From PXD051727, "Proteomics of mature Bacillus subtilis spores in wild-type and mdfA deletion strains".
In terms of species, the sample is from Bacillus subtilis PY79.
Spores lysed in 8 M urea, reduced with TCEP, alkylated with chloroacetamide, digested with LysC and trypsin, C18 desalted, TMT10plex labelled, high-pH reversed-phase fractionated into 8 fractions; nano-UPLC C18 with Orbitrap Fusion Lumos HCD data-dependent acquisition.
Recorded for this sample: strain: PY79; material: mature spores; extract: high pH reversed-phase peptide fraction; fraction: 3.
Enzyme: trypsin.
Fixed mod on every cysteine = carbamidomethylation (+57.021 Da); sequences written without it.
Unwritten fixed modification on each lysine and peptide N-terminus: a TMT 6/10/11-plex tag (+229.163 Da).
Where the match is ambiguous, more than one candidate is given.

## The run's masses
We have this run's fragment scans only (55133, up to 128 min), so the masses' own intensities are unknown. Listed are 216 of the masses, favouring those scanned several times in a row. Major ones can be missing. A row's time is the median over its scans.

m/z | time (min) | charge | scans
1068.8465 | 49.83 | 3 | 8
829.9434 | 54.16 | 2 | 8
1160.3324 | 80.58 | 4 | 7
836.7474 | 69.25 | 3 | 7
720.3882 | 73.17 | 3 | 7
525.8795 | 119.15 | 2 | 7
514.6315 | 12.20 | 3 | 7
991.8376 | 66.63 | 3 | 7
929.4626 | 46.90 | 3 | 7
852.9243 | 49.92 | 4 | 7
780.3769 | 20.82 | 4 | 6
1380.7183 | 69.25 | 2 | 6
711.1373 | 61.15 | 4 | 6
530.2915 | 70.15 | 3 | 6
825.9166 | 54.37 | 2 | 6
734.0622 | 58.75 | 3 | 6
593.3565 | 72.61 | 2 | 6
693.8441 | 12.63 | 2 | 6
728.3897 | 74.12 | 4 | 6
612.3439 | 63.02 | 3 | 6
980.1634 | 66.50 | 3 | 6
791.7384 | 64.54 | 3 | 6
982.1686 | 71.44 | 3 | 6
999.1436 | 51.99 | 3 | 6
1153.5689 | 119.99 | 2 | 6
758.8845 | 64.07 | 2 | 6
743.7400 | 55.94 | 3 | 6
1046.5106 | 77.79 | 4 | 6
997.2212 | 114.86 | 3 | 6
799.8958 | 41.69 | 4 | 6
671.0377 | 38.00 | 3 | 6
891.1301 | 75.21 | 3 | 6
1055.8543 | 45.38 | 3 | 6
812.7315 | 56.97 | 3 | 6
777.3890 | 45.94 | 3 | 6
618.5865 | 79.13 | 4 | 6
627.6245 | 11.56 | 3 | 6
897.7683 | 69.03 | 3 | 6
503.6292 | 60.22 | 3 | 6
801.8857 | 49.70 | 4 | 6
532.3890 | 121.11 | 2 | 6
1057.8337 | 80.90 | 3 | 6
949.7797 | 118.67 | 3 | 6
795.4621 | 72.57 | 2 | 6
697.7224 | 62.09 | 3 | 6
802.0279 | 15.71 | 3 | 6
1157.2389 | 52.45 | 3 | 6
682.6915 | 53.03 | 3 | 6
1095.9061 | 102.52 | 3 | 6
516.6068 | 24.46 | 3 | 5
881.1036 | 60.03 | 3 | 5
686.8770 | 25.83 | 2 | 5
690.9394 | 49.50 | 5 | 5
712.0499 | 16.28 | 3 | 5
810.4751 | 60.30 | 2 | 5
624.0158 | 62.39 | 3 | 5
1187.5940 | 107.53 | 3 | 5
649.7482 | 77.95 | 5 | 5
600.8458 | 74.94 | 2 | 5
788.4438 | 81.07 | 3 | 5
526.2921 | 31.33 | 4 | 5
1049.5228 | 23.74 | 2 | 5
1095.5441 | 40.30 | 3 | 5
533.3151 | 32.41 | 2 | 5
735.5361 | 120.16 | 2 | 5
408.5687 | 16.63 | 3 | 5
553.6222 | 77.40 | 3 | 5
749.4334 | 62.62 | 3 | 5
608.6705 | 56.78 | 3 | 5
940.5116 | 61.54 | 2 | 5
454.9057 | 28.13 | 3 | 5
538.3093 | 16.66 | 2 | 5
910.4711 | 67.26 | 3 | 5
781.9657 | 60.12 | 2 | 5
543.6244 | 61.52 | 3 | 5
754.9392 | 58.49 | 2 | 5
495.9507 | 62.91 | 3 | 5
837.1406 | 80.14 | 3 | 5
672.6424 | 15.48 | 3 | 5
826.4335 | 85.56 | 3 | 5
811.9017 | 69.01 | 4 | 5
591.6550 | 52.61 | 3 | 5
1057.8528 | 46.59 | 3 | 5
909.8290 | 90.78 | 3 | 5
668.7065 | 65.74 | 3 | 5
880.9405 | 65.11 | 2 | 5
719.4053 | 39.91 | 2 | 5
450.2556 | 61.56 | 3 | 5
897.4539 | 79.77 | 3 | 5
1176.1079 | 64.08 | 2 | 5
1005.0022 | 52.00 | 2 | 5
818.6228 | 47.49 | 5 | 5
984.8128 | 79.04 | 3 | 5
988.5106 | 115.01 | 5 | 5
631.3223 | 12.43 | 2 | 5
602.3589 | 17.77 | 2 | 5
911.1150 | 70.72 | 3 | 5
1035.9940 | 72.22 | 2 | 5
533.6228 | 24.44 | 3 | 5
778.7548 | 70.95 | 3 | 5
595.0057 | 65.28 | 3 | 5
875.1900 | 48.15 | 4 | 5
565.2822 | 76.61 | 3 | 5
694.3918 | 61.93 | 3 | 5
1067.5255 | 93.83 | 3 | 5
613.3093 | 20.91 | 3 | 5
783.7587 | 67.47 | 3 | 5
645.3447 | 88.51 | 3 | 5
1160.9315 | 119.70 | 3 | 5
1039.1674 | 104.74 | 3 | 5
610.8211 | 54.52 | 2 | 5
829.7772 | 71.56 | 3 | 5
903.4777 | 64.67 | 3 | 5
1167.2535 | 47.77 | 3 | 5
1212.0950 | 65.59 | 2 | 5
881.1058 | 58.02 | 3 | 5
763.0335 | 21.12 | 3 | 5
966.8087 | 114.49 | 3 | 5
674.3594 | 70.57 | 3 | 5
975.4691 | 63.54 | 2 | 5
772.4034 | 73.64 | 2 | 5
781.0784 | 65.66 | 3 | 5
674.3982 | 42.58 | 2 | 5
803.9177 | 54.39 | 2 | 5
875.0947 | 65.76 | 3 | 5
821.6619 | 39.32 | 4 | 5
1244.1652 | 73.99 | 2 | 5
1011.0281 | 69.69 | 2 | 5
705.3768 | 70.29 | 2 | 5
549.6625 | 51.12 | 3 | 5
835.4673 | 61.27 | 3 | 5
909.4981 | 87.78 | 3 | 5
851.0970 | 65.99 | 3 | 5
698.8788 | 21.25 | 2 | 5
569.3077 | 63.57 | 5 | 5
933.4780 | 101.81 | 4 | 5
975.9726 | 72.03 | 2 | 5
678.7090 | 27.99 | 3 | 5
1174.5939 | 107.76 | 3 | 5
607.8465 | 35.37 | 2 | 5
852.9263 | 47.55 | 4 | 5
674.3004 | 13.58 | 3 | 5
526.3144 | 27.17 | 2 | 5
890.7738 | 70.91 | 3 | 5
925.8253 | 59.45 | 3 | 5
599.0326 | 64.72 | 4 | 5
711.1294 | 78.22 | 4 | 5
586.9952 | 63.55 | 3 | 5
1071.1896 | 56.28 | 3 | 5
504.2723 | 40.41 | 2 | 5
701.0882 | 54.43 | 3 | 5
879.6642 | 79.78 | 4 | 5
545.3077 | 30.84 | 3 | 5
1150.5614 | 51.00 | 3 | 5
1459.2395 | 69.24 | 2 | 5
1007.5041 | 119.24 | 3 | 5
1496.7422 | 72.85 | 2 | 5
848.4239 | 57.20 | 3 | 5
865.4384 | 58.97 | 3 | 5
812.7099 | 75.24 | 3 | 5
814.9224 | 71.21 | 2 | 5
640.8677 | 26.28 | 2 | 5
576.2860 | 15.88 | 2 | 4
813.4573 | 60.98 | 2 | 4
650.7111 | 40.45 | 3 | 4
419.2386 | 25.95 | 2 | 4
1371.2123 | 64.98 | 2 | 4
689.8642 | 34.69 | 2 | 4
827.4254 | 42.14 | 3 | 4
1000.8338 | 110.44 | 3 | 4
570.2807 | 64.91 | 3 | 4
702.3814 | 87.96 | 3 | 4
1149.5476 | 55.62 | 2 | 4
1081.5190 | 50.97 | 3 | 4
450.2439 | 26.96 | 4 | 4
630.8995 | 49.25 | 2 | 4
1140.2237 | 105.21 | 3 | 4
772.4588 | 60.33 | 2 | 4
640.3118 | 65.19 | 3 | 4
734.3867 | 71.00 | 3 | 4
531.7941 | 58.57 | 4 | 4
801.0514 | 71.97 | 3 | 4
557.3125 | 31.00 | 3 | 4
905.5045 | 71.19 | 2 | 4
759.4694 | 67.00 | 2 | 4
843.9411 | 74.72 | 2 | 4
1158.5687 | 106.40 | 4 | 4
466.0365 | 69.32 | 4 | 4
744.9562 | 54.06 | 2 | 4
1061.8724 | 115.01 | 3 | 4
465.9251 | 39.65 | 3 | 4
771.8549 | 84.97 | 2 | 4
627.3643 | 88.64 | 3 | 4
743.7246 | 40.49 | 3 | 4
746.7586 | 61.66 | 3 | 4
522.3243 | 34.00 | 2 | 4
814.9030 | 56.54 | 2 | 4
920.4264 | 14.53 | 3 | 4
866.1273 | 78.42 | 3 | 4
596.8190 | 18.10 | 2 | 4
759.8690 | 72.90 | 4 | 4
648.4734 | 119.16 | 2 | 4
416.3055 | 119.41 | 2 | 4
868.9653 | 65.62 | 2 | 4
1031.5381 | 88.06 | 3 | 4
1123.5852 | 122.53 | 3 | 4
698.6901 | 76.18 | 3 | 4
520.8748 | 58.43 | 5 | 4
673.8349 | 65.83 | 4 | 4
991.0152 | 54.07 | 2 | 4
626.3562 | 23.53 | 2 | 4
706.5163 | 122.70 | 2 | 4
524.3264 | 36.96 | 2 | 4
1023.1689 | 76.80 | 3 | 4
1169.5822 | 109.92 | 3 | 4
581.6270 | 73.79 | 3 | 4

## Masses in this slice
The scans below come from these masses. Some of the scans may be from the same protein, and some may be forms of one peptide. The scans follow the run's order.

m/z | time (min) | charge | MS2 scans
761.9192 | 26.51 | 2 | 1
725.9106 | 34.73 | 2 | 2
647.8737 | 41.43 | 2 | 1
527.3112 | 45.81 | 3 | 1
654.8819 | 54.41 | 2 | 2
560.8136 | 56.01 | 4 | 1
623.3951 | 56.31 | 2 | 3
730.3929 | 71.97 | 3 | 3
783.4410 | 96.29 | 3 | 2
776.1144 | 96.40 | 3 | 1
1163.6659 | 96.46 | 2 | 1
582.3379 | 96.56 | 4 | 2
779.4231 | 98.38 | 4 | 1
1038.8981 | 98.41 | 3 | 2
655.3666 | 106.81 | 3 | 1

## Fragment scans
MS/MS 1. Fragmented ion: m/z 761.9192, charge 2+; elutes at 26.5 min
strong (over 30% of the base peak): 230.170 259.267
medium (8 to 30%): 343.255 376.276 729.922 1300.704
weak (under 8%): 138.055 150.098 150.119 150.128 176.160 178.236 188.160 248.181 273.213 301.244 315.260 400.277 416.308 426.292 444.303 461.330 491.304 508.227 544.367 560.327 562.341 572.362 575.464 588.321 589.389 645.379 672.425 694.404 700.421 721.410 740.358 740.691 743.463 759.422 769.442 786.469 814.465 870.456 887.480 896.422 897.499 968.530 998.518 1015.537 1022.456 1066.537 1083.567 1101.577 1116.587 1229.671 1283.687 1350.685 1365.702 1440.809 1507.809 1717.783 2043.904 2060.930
Best hit: LTQQNM[Oxidation]ADK
ID confidence: very high
Explained peaks:
cleaved tag	230.170
a(1)+	315.260
b(1)+	343.255
y(1)+	376.276
a(2)+	416.308
b(2)-H2O+	426.292
b(2)+	444.303
y(2)+	491.304
a(3)+	544.367
y(3)+	562.341
b(3)+	572.362
y(4)-CH4SO+	645.379
a(4)+	672.425
b(4)+	700.421
p-CH4SO++	729.922
y(5)-CH4SO+	759.422
a(5)+	786.469
b(5)+	814.465
y(6)-CH4SO+	887.480
b(6)-CH4SO+	897.499
y(7)-CH4SO+	1015.537
b(8)-CH4SO+	1083.567
y(8)-CH4SO+	1116.587

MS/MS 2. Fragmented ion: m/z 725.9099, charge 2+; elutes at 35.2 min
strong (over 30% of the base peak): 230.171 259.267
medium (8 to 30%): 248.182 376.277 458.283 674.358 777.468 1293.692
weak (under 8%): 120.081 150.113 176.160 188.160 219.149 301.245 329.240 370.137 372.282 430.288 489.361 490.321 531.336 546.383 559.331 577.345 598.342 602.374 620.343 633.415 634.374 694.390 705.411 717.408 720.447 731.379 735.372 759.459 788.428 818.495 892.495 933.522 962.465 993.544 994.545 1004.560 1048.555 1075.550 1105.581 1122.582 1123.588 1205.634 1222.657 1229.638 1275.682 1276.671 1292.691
Best hit: VETN[Deamidated]GSSGIK
ID confidence: very high
Explained peaks:
cleaved tag	230.171
a(1)+	301.245
b(1)+	329.240
y(1)+	376.277
a(2)+	430.288
b(2)+	458.283
y(2)+	489.361
a(3)+	531.336
y(3)+	546.383
b(3)+	559.331
y(4)+	633.415
b(4)+	674.358
y(5)+	720.447
b(5)+	731.379
y(6)-H2O+	759.459
y(6)+	777.468
y(7)+	892.495
b(8)+	962.465
y(8)+	993.544
b(9)+	1075.550
y(9)+	1122.582

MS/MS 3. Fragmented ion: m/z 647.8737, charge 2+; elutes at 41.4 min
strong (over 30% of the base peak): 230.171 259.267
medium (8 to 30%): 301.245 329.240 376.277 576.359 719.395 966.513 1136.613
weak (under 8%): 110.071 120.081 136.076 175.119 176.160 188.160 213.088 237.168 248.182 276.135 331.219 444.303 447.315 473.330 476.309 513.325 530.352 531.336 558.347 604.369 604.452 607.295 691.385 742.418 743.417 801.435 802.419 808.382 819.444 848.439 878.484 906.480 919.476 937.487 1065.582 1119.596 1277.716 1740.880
Best hit: VFQDEAK
ID confidence: very high
Explained peaks:
imm F	120.081
cleaved tag	230.171
a(1)+	301.245
b(1)+	329.240
y(1)+	376.277
y(2)+	447.315
b(2)+	476.309
y(3)-H2O+	558.347
y(3)+	576.359
b(3)+	604.369
y(4)+	691.385
b(4)+	719.395
y(5)-H2O+	801.435
y(5)-NH3+	802.419
y(5)+	819.444
b(5)+	848.439
b(6)+	919.476
y(6)+	966.513

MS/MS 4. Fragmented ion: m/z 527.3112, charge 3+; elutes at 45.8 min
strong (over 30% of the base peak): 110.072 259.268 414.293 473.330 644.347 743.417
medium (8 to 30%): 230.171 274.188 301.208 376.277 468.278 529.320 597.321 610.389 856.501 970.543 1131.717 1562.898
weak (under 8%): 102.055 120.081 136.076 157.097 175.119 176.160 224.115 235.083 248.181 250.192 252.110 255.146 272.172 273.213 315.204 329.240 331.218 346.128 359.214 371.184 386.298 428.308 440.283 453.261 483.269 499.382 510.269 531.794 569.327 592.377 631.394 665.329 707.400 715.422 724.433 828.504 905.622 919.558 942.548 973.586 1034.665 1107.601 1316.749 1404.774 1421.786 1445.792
Best hit: ALN[Deamidated]DVLNHPK
ID confidence: very high
Explained peaks:
imm H	110.072
int(NH-CO)	224.115
cleaved tag	230.171
int(NH)	252.110
a(1)+	273.213
b(1)+	301.208
y(1)+	376.277
a(2)+	386.298
b(2)+	414.293
y(2)+	473.330
b(3)+	529.320
y(3)-H2O+	592.377
y(3)+	610.389
b(4)+	644.347
y(4)-NH3+	707.400
a(5)+	715.422
y(4)+	724.433
b(5)+	743.417
a(6)+	828.504
b(6)+	856.501
y(6)-NH3+	919.558
a(7)+	942.548
b(7)+	970.543
b(8)+	1107.601

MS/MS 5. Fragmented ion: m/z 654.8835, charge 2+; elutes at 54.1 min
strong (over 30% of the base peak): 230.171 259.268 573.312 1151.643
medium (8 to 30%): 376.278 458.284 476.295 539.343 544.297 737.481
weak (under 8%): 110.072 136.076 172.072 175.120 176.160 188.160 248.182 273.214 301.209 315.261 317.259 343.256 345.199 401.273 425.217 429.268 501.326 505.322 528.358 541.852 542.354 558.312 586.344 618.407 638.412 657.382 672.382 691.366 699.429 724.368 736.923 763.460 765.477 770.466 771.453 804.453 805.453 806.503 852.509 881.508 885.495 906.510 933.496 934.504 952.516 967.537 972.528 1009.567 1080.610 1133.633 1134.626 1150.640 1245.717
Best hit: AQDFLEK
ID confidence: high
Explained peaks:
cleaved tag	230.171
a(1)+	273.214
b(1)+	301.209
y(1)+	376.278
a(2)+	401.273
b(2)+	429.268
y(2)+	505.322
b(3)+	544.297
y(3)+	618.407
b(4)+	691.366
y(4)+	765.477
b(5)+	804.453
b(6)+	933.496

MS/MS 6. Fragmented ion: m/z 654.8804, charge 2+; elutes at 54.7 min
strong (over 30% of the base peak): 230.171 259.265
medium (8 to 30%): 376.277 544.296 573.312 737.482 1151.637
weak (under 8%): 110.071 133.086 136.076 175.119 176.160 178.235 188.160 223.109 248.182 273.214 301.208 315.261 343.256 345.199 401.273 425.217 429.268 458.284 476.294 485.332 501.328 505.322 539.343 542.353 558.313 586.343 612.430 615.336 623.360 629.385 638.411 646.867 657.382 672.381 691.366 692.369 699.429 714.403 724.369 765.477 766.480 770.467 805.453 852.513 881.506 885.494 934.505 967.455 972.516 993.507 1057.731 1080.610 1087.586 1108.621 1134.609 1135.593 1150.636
The same precursor as scan 5. The peaks in common include scan 5's b(1)+, b(2)+, b(3)+, b(4)+, y(1)+, y(2)+ and y(4)+.
Best hit: AQDFLEK
ID confidence: high
Explained peaks:
cleaved tag	230.171
a(1)+	273.214
b(1)+	301.208
y(1)+	376.277
a(2)+	401.273
b(2)+	429.268
y(2)+	505.322
b(3)+	544.296
b(4)+	691.366
y(4)+	765.477

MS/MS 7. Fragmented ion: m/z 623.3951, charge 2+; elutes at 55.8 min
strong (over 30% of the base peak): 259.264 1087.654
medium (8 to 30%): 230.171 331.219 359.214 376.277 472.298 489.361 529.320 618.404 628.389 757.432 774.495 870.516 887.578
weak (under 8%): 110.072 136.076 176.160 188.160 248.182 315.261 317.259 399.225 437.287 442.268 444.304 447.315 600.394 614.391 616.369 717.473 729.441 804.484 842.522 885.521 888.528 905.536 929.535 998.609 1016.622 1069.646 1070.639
Best hit: ELGVEIK
ID confidence: very high
Explained peaks:
cleaved tag	230.171
a(1)+	331.219
b(1)+	359.214
y(1)+	376.277
int(LGVE)	399.225
a(2)+	444.304
b(2)+	472.298
y(2)+	489.361
b(3)+	529.320
y(3)-H2O+	600.394
p-H2O++	614.391
y(3)+	618.404
b(4)+	628.389
y(4)+	717.473
a(5)+	729.441
b(5)+	757.432
y(5)+	774.495
a(6)+	842.522
b(6)+	870.516
y(6)+	887.578

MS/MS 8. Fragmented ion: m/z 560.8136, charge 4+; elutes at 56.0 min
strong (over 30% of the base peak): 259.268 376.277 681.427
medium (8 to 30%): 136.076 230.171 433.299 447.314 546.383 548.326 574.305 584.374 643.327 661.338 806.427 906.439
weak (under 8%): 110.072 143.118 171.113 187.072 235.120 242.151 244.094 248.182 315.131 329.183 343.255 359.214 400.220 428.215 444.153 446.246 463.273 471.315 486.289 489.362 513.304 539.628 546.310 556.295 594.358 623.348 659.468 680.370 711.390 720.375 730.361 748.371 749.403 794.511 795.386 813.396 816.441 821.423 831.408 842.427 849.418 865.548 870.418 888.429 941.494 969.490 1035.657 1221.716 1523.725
Best hit: ESQSSTGIGEGIAIPHAK
ID confidence: very high
Explained peaks:
imm H	110.072
int(GI-CO)	143.118
int(GI)	171.113
int(GE)	187.072
cleaved tag	230.171
int(PH)	235.120
int(GIA)	242.151
int(GEG)	244.094
int(TGIG)	329.183
b(1)+	359.214
y(1)+	376.277
b(2)+	446.246
y(2)+	447.314
a(3)+	546.310
b(3)-H2O+	556.295
b(3)+	574.305
y(3)+	584.374
b(4)-H2O+	643.327
b(4)+	661.338
y(4)+	681.427
a(5)+	720.375
b(5)-H2O+	730.361
b(5)+	748.371
y(5)+	794.511
a(6)+	821.423
b(6)-H2O+	831.408
b(6)+	849.418
y(6)+	865.548
b(7)-H2O+	888.429
b(7)+	906.439
y(8)+	1035.657
y(10)+	1221.716

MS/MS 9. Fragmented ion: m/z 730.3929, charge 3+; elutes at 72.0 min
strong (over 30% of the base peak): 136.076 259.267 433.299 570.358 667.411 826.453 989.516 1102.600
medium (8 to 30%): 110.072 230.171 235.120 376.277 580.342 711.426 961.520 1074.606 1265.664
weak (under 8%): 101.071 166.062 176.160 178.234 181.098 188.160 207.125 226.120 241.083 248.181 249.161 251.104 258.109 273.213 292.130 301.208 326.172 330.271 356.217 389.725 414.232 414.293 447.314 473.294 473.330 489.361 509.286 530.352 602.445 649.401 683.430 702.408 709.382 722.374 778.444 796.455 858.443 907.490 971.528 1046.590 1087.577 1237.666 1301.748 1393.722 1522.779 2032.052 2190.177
Best hit: unknown

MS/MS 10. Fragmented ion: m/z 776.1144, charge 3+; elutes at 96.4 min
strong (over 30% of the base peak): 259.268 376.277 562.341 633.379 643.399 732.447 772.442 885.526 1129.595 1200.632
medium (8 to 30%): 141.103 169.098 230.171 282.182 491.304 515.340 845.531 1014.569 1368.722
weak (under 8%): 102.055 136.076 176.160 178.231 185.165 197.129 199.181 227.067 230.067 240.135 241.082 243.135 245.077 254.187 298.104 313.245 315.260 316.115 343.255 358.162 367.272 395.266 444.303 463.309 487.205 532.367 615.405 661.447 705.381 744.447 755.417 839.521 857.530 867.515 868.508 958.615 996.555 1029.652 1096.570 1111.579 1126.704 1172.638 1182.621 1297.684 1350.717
Best hit: LTAQEIEDAPAIIVAADK
ID confidence: very high
Explained peaks:
imm E	102.055
int(AP-CO)	141.103
int(AP)	169.098
int(ED-H2O)	227.067
cleaved tag	230.171
int(APA)	240.135
int(EI)	243.135
int(ED)	245.077
int(PAI)	282.182
int(EDA-H2O)	298.104
a(1)+	315.260
int(EDA)	316.115
b(1)+	343.255
int(IED)	358.162
y(1)+	376.277
int(PAII)	395.266
b(2)+	444.303
int(EIED)	487.205
y(2)+	491.304
b(3)+	515.340
y(3)+	562.341
a(4)+	615.405
y(4)+	633.379
b(4)+	643.399
y(5)+	732.447
a(5)+	744.447
b(5)-NH3+	755.417
b(5)+	772.442
y(6)+	845.531
a(6)+	857.530
b(6)-H2O+	867.515
b(6)-NH3+	868.508
b(6)+	885.526
y(7)+	958.615
b(7)-H2O+	996.555
b(7)+	1014.569
y(8)+	1029.652
b(8)-H2O+	1111.579
y(9)+	1126.704
b(8)+	1129.595
a(9)+	1172.638
b(9)-H2O+	1182.621
b(9)+	1200.632
b(10)+	1297.684
b(11)-H2O+	1350.717
b(11)+	1368.722

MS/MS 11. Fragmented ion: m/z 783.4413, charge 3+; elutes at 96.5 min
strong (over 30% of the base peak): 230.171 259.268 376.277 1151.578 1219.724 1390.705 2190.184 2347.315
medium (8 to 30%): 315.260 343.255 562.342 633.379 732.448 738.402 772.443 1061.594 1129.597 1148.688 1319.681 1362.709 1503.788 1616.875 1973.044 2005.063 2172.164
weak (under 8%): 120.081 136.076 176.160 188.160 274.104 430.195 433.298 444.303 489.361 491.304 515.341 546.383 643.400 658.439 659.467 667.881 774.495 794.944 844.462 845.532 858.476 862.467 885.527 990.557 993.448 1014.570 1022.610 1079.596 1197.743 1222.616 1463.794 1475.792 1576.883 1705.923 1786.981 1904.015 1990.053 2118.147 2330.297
Relative to scan 10, the neutral mass is about 21.98 Da heavier. Recurring here: scan 10's b(6)+, b(7)+, y(1)+, y(2)+, y(3)+, y(4)+, y(5)+ and y(6)+. Moved by the same mass: that scan's b(8)+ to 1151.578, b(9)+ to 1222.616, b(10)+ to 1319.681, b(11)+ to 1390.705.
Best hit: LTAQEIEDAPAIIVAADK, carrying a sodium ion in place of a proton (+21.982 Da) at an undetermined site
ID confidence: high
Explained peaks:
cleaved tag	230.171
a(1)+	315.260
b(1)+	343.255
y(1)+	376.277
int(TAQE)	430.195
b(2)+	444.303
y(2)+	491.304
b(3)+	515.341
y(3)+	562.342
y(4)+	633.379
b(4)+	643.400
y(11)++	667.881
y(5)+	732.448
b(5)+	772.443
y(14)-H2O++	844.462
y(6)+	845.532
b(6)+	885.527
b(7)+	1014.570
b(8)+	1151.578
y(10)+	1197.743
b(9)+	1222.616
b(10)+	1319.681
a(11)+	1362.709
b(11)+	1390.705
y(12)+	1463.794
a(12)+	1475.792
b(12)+	1503.788
y(13)+	1576.883
b(13)+	1616.875
y(14)+	1705.923
b(15)+	1786.981
b(17)+	1973.044

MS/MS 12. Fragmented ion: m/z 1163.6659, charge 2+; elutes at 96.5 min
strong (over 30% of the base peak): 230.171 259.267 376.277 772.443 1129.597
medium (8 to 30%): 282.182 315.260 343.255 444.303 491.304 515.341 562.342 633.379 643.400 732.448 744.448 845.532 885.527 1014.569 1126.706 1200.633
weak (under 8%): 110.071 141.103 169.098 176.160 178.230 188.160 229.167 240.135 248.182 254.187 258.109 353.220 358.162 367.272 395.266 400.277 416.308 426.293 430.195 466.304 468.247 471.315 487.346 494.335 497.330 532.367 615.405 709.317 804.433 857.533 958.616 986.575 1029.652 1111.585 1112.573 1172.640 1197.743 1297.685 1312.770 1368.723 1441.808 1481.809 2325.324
Same neutral mass as scan 10, in a different charge state and at about the same time. Shared peaks include that scan's y(2)+, y(3)+, y(4)+, y(5)+, y(6)+, y(7)+, y(8)+ and y(9)+.
Best hit: LTAQEIEDAPAIIVAADK
ID confidence: very high
Explained peaks:
int(AP-CO)	141.103
int(AP)	169.098
cleaved tag	230.171
int(APA)	240.135
int(QE)	258.109
int(PAI)	282.182
a(1)+	315.260
b(1)+	343.255
int(APAI)	353.220
int(IED)	358.162
y(1)+	376.277
int(PAII)	395.266
a(2)+	416.308
b(2)-H2O+	426.293
int(TAQE)	430.195
b(2)+	444.303
a(3)+	487.346
y(2)+	491.304
int(PAIIV)	494.335
b(3)-H2O+	497.330
b(3)+	515.341
y(3)+	562.342
a(4)+	615.405
y(4)+	633.379
b(4)+	643.400
y(5)+	732.448
a(5)+	744.448
b(5)+	772.443
y(6)+	845.532
a(6)+	857.533
b(6)+	885.527
y(7)+	958.616
a(7)+	986.575
b(7)+	1014.569
y(8)+	1029.652
b(8)-H2O+	1111.585
b(8)-NH3+	1112.573
y(9)+	1126.706
b(8)+	1129.597
a(9)+	1172.640
y(10)+	1197.743
b(9)+	1200.633
b(10)+	1297.685
y(11)+	1312.770
b(11)+	1368.723
y(12)+	1441.808
b(12)+	1481.809

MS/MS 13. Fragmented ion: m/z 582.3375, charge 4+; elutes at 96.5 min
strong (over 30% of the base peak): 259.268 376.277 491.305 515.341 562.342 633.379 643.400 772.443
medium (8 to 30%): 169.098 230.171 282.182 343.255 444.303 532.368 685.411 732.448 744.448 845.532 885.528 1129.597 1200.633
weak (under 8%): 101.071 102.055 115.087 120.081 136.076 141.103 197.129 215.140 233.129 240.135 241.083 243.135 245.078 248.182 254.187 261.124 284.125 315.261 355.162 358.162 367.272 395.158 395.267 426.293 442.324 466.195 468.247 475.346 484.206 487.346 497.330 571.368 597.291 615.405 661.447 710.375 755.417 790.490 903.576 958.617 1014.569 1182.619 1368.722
The same neutral mass as scan 10, at another charge and at about the same time. Shared peaks include that scan's b(11)+, y(1)+, y(2)+, y(3)+, y(4)+, y(5)+, y(6)+ and y(7)+.
Best hit: LTAQEIEDAPAIIVAADK
ID confidence: very high
Explained peaks:
imm Q	101.071
imm E	102.055
int(AP-CO)	141.103
int(AP)	169.098
int(EI-CO)	215.140
cleaved tag	230.171
int(APA)	240.135
int(EI)	243.135
int(ED)	245.078
int(PAI)	282.182
int(DAP)	284.125
a(1)+	315.261
b(1)+	343.255
int(DAPA)	355.162
int(IED)	358.162
y(1)+	376.277
int(PAII)	395.267
b(2)-H2O+	426.293
b(2)+	444.303
a(3)+	487.346
y(2)+	491.305
b(3)-H2O+	497.330
b(3)+	515.341
y(3)+	562.342
a(4)+	615.405
y(4)+	633.379
b(4)+	643.400
y(5)+	732.448
a(5)+	744.448
b(5)-NH3+	755.417
b(5)+	772.443
y(6)+	845.532
b(6)+	885.528
y(7)+	958.617
b(7)+	1014.569
b(8)+	1129.597
b(9)-H2O+	1182.619
b(9)+	1200.633
b(11)+	1368.722

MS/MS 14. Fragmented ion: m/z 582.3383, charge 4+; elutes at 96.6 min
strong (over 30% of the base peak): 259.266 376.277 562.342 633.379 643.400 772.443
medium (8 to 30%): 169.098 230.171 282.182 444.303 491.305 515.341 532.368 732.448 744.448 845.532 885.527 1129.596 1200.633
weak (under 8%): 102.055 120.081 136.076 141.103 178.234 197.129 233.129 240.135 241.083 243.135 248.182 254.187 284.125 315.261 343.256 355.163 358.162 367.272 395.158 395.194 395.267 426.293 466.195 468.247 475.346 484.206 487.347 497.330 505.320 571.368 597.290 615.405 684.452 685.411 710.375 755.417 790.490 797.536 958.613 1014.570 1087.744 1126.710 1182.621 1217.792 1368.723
The same neutral mass as scan 10, at another charge and at about the same time. Shared peaks include that scan's y(1)+, y(2)+, y(3)+, y(4)+, y(5)+, y(6)+, y(7)+ and y(9)+.
Best hit: LTAQEIEDAPAIIVAADK
ID confidence: very high
Explained peaks:
imm E	102.055
int(AP-CO)	141.103
int(AP)	169.098
cleaved tag	230.171
int(APA)	240.135
int(EI)	243.135
int(PAI)	282.182
int(DAP)	284.125
a(1)+	315.261
b(1)+	343.256
int(DAPA)	355.163
int(IED)	358.162
y(1)+	376.277
int(PAII)	395.267
b(2)-H2O+	426.293
b(2)+	444.303
a(3)+	487.347
y(2)+	491.305
b(3)-H2O+	497.330
b(3)+	515.341
y(3)+	562.342
a(4)+	615.405
y(4)+	633.379
b(4)+	643.400
y(5)+	732.448
a(5)+	744.448
b(5)-NH3+	755.417
b(5)+	772.443
y(6)+	845.532
b(6)+	885.527
y(7)+	958.613
b(7)+	1014.570
y(9)+	1126.710
b(8)+	1129.596
b(9)-H2O+	1182.621
b(9)+	1200.633
b(11)+	1368.723

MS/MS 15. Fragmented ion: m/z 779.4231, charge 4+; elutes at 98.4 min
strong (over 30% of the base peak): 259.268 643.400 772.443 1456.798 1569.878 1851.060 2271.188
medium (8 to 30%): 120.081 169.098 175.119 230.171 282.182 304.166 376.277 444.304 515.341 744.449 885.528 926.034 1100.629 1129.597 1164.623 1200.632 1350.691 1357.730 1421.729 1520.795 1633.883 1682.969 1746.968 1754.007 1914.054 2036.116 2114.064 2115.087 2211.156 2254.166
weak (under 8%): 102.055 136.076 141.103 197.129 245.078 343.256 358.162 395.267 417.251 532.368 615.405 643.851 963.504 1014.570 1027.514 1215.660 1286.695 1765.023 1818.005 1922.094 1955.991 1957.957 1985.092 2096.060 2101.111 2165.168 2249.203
Compared with scan 14, the neutral mass is about 788.34 Da heavier. The peaks in common include that scan's b(2)+, b(3)+, b(4)+, b(5)+, b(6)+, b(7)+, b(8)+ and b(9)+. Shifted by that mass: that scan's y(1)+ to 1164.623 (y(7)+ here), y(3)+ to 1350.691 (y(9)+ here), y(4)+ to 1421.729 (y(10)+ here), y(5)+ to 1520.795 (y(11)+ here), y(6)+ to 1633.883 (y(12)+ here).
Best hit: LTAQEIEDAPAIIVAADKQVEM[Oxidation]ER
ID confidence: very high
Explained peaks:
imm E	102.055
y(1)+	175.119
cleaved tag	230.171
int(PAI)	282.182
y(2)+	304.166
b(1)+	343.256
int(IED)	358.162
int(PAII)	395.267
b(2)+	444.304
b(3)+	515.341
a(4)+	615.405
b(4)+	643.400
a(5)+	744.449
b(5)+	772.443
b(6)+	885.528
b(7)+	1014.570
y(7)-CH4SO+	1100.629
b(8)+	1129.597
y(7)+	1164.623
b(9)+	1200.632
y(8)-CH4SO+	1215.660
y(9)-CH4SO+	1286.695
y(9)+	1350.691
y(10)-CH4SO+	1357.730
y(10)+	1421.729
y(11)-CH4SO+	1456.798
y(11)+	1520.795
y(12)-CH4SO+	1569.878
y(12)+	1633.883
y(13)-CH4SO+	1682.969
y(13)+	1746.968
y(14)-CH4SO+	1754.007
y(14)+	1818.005
y(15)-CH4SO+	1851.060
y(16)-CH4SO+	1922.094
y(17)+	2101.111

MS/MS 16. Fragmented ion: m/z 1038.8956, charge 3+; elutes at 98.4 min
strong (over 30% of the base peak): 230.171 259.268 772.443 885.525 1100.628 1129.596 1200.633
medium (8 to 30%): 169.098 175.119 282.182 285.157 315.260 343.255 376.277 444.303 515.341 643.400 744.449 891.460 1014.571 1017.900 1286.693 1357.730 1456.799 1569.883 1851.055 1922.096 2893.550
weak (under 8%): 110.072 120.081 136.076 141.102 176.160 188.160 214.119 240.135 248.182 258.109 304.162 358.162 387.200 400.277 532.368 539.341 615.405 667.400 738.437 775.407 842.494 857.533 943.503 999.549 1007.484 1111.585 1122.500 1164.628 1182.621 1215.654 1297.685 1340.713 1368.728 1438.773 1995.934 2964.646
The same neutral mass as scan 15, at another charge and at about the same time. The peaks in common include that scan's b(5)+, b(6)+, b(7)+, b(8)+, b(9)+, y(1)+, y(2)+ and y(7)+.
Best hit: LTAQEIEDAPAIIVAADKQVEM[Oxidation]ER
ID confidence: very high
Explained peaks:
int(AP-CO)	141.102
int(AP)	169.098
y(1)+	175.119
cleaved tag	230.171
int(APA)	240.135
int(QE)	258.109
int(PAI)	282.182
y(2)+	304.162
a(1)+	315.260
b(1)+	343.255
int(IED)	358.162
y(3)-CH4SO+	387.200
b(2)+	444.303
b(3)+	515.341
a(4)+	615.405
b(4)+	643.400
a(5)+	744.449
b(5)+	772.443
a(6)+	857.533
b(6)+	885.525
b(7)+	1014.571
y(7)-CH4SO+	1100.628
b(8)-H2O+	1111.585
b(8)+	1129.596
y(7)+	1164.628
b(9)-H2O+	1182.621
b(9)+	1200.633
y(8)-CH4SO+	1215.654
y(9)-CH4SO+	1286.693
b(10)+	1297.685
y(10)-CH4SO+	1357.730
b(11)+	1368.728
y(11)-CH4SO+	1456.799
y(12)-CH4SO+	1569.883
y(15)-CH4SO+	1851.055
y(16)-CH4SO+	1922.096

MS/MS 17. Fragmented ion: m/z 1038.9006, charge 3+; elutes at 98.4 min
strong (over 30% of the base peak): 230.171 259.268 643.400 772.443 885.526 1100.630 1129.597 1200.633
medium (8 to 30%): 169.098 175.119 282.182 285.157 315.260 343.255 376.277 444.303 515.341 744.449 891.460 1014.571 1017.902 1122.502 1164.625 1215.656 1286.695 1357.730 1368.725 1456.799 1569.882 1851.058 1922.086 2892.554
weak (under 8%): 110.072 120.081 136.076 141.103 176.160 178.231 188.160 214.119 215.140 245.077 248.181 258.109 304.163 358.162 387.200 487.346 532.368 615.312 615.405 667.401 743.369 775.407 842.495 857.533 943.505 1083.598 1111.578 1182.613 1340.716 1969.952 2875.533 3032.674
Same precursor as scan 16 and at about the same time. Shared peaks include that scan's b(6)+, b(7)+, b(8)+, b(9)+, b(11)+, y(1)+, y(2)+ and y(7)+.
Best hit: LTAQEIEDAPAIIVAADKQVEM[Oxidation]ER
ID confidence: very high
Explained peaks:
int(AP-CO)	141.103
int(AP)	169.098
y(1)+	175.119
cleaved tag	230.171
int(ED)	245.077
int(QE)	258.109
int(PAI)	282.182
y(2)+	304.163
a(1)+	315.260
b(1)+	343.255
int(IED)	358.162
y(3)-CH4SO+	387.200
b(2)+	444.303
a(3)+	487.346
b(3)+	515.341
y(5)-CH4SO+	615.312
a(4)+	615.405
b(4)+	643.400
y(6)-CH4SO+	743.369
a(5)+	744.449
b(5)+	772.443
a(6)+	857.533
b(6)+	885.526
b(7)+	1014.571
y(7)-CH4SO+	1100.630
b(8)-H2O+	1111.578
b(8)+	1129.597
y(7)+	1164.625
b(9)+	1200.633
y(8)-CH4SO+	1215.656
y(9)-CH4SO+	1286.695
y(10)-CH4SO+	1357.730
b(11)+	1368.725
y(11)-CH4SO+	1456.799
y(12)-CH4SO+	1569.882
y(15)-CH4SO+	1851.058
y(16)-CH4SO+	1922.086

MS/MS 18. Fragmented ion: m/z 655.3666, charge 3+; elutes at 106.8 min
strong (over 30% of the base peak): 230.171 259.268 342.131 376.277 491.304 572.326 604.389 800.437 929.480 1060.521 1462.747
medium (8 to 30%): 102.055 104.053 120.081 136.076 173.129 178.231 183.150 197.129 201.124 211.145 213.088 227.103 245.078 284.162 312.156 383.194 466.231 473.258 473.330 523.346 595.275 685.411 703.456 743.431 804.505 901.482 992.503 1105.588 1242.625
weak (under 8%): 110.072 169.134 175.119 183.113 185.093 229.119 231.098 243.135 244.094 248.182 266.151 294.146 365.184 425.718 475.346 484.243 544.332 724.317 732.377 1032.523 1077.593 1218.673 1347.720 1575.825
Best hit: ENVIDEMVTVLDK picked at isotope +1
ID confidence: very high
Explained peaks:
imm E	102.055
imm M	104.053
int(VT-CO)	173.129
int(VT-H2O)	183.113
int(VT)	201.124
int(ID)	229.119
cleaved tag	230.171
int(DE)	245.078
y(1)+	376.277
b(2)+	473.258
y(2)+	491.304
a(3)+	544.332
b(3)+	572.326
y(3)+	604.389
b(4)+	685.411
y(4)+	703.456
b(5)+	800.437
y(5)+	804.505
a(6)+	901.482
b(6)+	929.480
a(7)+	1032.523
b(7)+	1060.521
b(9)-H2O+	1242.625

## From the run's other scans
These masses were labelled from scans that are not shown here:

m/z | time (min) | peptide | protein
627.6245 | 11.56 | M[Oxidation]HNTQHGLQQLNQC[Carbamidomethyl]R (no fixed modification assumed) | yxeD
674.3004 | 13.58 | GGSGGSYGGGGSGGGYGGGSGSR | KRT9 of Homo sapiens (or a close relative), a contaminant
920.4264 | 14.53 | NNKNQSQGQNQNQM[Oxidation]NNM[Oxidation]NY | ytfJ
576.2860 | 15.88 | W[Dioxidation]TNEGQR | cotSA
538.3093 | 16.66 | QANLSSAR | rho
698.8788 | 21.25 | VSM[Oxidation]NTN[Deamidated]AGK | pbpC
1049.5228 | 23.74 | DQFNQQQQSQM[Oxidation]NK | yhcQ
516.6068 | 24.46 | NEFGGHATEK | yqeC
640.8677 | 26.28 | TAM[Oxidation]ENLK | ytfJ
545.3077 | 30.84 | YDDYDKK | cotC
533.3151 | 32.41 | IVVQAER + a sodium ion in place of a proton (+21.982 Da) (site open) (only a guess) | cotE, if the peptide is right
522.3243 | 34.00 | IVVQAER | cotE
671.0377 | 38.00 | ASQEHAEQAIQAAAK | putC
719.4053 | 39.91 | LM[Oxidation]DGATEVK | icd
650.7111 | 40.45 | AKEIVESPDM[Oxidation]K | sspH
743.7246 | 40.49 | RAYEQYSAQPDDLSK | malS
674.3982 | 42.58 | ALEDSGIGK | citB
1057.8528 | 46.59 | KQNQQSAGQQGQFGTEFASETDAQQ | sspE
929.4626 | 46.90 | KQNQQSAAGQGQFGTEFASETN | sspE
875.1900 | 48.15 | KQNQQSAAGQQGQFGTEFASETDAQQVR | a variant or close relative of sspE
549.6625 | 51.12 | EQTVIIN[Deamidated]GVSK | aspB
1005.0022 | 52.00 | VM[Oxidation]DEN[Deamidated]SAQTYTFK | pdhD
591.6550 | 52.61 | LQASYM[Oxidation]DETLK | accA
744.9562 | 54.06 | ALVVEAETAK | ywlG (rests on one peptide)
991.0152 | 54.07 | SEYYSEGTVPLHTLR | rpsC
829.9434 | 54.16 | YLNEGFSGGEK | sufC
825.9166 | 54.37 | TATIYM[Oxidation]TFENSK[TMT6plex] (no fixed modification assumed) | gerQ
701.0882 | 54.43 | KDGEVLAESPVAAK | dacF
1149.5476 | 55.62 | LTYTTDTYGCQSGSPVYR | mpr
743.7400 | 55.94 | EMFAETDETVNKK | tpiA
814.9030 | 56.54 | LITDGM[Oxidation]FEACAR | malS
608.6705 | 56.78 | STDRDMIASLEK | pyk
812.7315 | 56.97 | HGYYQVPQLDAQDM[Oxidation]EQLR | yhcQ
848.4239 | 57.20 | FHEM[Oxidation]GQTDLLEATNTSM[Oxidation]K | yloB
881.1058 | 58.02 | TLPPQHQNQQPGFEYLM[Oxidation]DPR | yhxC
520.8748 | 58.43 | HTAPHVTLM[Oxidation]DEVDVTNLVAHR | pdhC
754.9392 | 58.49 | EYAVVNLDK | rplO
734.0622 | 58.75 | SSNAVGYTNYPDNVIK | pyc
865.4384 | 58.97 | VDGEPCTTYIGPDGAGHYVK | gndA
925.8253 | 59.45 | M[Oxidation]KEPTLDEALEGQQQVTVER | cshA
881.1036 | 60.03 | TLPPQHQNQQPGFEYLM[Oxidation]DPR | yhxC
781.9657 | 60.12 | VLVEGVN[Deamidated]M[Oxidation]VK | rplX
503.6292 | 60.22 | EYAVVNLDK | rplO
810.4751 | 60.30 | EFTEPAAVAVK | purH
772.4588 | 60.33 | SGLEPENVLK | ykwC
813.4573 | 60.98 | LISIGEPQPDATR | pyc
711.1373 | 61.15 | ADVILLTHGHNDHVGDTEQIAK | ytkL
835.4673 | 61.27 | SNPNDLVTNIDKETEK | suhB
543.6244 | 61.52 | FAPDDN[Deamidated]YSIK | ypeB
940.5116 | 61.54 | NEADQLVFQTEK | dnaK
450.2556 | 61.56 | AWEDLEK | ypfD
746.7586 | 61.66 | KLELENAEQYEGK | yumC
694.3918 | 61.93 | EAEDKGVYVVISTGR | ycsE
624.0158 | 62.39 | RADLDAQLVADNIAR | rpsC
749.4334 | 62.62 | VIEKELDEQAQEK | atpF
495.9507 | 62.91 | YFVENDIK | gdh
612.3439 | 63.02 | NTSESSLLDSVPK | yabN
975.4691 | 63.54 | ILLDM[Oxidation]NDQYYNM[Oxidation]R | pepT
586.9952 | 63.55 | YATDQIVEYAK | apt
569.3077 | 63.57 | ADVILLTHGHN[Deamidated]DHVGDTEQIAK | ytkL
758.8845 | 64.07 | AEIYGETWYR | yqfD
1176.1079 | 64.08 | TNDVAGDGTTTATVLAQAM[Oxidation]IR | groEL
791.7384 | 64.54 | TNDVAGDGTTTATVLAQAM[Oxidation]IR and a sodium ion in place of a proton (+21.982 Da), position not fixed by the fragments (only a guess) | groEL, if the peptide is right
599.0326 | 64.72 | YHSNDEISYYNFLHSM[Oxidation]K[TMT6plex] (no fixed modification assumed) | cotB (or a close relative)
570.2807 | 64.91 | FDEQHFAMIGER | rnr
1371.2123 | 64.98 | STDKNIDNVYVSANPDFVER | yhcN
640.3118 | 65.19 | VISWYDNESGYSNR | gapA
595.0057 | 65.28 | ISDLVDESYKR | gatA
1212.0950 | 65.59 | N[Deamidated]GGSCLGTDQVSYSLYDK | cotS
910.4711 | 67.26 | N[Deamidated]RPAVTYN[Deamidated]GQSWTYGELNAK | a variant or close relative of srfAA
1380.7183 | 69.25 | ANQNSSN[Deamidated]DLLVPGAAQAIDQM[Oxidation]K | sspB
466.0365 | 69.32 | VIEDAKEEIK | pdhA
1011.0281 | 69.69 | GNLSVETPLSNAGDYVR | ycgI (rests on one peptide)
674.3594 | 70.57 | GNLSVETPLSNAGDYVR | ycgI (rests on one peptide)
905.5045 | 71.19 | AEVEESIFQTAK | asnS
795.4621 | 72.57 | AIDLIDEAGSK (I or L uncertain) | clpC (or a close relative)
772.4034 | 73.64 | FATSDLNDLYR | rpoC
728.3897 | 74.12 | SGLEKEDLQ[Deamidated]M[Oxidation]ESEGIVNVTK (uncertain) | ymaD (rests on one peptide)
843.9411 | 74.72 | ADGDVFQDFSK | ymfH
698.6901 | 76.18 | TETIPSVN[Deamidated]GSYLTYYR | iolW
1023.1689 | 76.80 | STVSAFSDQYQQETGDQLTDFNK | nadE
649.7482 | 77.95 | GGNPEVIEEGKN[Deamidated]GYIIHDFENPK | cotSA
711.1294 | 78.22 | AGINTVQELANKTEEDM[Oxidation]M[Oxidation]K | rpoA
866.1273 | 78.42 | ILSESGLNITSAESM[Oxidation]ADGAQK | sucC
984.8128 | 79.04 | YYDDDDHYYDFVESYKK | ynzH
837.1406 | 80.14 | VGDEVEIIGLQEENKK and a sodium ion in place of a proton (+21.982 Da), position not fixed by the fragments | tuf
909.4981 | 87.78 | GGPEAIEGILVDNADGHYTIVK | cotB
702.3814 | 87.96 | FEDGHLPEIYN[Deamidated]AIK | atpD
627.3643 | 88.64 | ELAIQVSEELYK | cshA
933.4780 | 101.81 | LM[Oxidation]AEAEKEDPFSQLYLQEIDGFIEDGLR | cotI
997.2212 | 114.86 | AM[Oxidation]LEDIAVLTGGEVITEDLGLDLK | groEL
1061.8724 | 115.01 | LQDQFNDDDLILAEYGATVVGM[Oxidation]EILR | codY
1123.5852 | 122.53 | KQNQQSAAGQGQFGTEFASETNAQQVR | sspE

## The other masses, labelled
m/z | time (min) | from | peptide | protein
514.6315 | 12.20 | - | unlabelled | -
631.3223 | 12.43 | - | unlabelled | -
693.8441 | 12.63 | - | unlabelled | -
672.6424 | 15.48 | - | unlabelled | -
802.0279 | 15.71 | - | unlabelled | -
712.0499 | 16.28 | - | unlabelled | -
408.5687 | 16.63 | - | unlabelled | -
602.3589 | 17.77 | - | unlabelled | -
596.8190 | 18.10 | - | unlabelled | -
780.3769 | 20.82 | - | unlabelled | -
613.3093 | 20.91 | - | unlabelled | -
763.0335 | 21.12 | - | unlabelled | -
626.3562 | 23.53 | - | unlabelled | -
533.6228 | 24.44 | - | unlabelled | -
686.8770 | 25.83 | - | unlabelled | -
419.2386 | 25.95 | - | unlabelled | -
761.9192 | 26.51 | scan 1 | LTQQNM[Oxidation]ADK | yqaE
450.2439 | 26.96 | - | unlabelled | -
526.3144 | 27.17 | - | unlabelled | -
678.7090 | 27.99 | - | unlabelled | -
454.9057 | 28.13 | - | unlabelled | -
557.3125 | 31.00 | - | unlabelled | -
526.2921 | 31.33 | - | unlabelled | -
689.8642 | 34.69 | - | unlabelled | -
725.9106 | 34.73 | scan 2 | VETN[Deamidated]GSSGIK | fruA
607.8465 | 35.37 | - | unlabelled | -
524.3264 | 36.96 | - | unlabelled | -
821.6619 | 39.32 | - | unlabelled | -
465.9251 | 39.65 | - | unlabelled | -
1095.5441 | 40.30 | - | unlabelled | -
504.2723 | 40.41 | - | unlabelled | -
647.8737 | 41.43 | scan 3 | VFQDEAK | yqaE
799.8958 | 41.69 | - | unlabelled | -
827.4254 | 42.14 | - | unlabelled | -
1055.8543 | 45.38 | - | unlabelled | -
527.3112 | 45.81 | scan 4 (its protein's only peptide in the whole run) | ALN[Deamidated]DVLNHPK | atpH (rests on one peptide)
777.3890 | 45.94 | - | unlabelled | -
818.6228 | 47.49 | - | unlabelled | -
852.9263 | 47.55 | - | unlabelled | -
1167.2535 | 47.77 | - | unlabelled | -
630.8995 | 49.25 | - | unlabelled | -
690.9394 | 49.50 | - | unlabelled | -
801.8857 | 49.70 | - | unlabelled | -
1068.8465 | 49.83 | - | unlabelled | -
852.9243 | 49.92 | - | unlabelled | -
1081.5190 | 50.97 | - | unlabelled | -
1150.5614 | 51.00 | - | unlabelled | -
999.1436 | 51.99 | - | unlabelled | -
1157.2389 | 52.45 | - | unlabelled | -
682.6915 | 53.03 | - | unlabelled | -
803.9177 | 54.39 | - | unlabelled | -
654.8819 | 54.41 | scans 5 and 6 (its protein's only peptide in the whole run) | AQDFLEK | artM (rests on one peptide)
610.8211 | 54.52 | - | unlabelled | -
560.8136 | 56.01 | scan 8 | ESQSSTGIGEGIAIPHAK | fruA
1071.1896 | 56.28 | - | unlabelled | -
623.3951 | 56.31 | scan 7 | ELGVEIK | fruA
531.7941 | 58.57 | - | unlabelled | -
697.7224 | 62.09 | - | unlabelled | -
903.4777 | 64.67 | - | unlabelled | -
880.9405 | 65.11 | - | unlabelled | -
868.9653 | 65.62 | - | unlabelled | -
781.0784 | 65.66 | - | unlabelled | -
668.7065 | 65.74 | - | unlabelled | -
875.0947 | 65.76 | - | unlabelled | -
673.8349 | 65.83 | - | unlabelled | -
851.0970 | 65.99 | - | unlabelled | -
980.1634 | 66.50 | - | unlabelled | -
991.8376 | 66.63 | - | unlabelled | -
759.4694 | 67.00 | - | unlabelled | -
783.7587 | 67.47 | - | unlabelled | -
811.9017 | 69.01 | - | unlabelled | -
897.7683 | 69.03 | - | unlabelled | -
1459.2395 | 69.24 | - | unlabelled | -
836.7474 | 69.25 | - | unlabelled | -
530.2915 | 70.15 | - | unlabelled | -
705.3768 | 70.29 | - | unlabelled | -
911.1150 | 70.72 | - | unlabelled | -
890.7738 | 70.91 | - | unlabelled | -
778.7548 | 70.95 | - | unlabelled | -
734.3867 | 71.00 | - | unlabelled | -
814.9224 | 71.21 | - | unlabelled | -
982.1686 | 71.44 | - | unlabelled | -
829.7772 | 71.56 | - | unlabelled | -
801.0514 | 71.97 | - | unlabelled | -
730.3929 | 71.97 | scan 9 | unlabelled | -
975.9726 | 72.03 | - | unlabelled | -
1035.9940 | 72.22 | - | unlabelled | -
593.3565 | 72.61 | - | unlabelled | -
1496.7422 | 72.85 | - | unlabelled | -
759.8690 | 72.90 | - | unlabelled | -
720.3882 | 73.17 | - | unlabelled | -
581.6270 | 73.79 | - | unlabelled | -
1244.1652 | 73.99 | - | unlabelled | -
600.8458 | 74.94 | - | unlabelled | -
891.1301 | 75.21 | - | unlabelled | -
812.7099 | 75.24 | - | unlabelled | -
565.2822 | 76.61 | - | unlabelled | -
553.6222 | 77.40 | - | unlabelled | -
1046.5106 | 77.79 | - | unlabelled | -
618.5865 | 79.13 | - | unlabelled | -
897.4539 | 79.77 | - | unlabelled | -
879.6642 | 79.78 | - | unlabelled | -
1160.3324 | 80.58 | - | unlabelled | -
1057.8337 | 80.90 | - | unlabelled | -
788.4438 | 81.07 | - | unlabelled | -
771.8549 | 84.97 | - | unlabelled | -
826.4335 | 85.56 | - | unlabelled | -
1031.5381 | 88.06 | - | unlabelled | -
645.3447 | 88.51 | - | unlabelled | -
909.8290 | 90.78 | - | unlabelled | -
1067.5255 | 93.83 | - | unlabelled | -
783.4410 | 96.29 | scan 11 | LTAQEIEDAPAIIVAADK with a sodium ion in place of a proton (+21.982 Da); the site is not settled | fruA
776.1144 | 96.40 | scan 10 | LTAQEIEDAPAIIVAADK | fruA
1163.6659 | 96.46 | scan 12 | LTAQEIEDAPAIIVAADK | fruA
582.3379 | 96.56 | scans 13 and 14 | LTAQEIEDAPAIIVAADK | fruA
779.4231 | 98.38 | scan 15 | LTAQEIEDAPAIIVAADKQVEM[Oxidation]ER | fruA
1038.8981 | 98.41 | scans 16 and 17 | LTAQEIEDAPAIIVAADKQVEM[Oxidation]ER | fruA
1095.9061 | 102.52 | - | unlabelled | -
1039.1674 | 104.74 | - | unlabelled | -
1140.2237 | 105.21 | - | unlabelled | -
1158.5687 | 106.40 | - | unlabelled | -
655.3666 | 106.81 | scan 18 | ENVIDEMVTVLDK picked at isotope +1 | fruA
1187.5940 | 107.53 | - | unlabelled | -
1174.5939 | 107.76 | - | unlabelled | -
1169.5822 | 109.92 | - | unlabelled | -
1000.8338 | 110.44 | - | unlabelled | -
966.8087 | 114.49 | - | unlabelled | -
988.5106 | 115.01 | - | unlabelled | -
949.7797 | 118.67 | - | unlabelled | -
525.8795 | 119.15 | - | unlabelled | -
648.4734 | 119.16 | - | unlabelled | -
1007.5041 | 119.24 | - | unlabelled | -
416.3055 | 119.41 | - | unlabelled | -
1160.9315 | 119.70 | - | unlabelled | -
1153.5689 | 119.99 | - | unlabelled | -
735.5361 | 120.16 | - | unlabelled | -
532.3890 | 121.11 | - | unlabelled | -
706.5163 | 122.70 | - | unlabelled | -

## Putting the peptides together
- Scans 1 and 3: 2 peptides of Uncharacterized HTH-type transcriptional regulator YqaE (yqaE, P45902). These scans cover residues 15-23 and 69-75 of its 116 residues.
- Scans 2, 7, 8, 10, 11, 12, 13, 14, 15, 16, 17 and 18: 6 peptides of PTS system fructose-specific EIIABC component (fruA, P71012). These scans cover residues 22-34, 52-69, 198-214 and 217-240 of its 635 residues.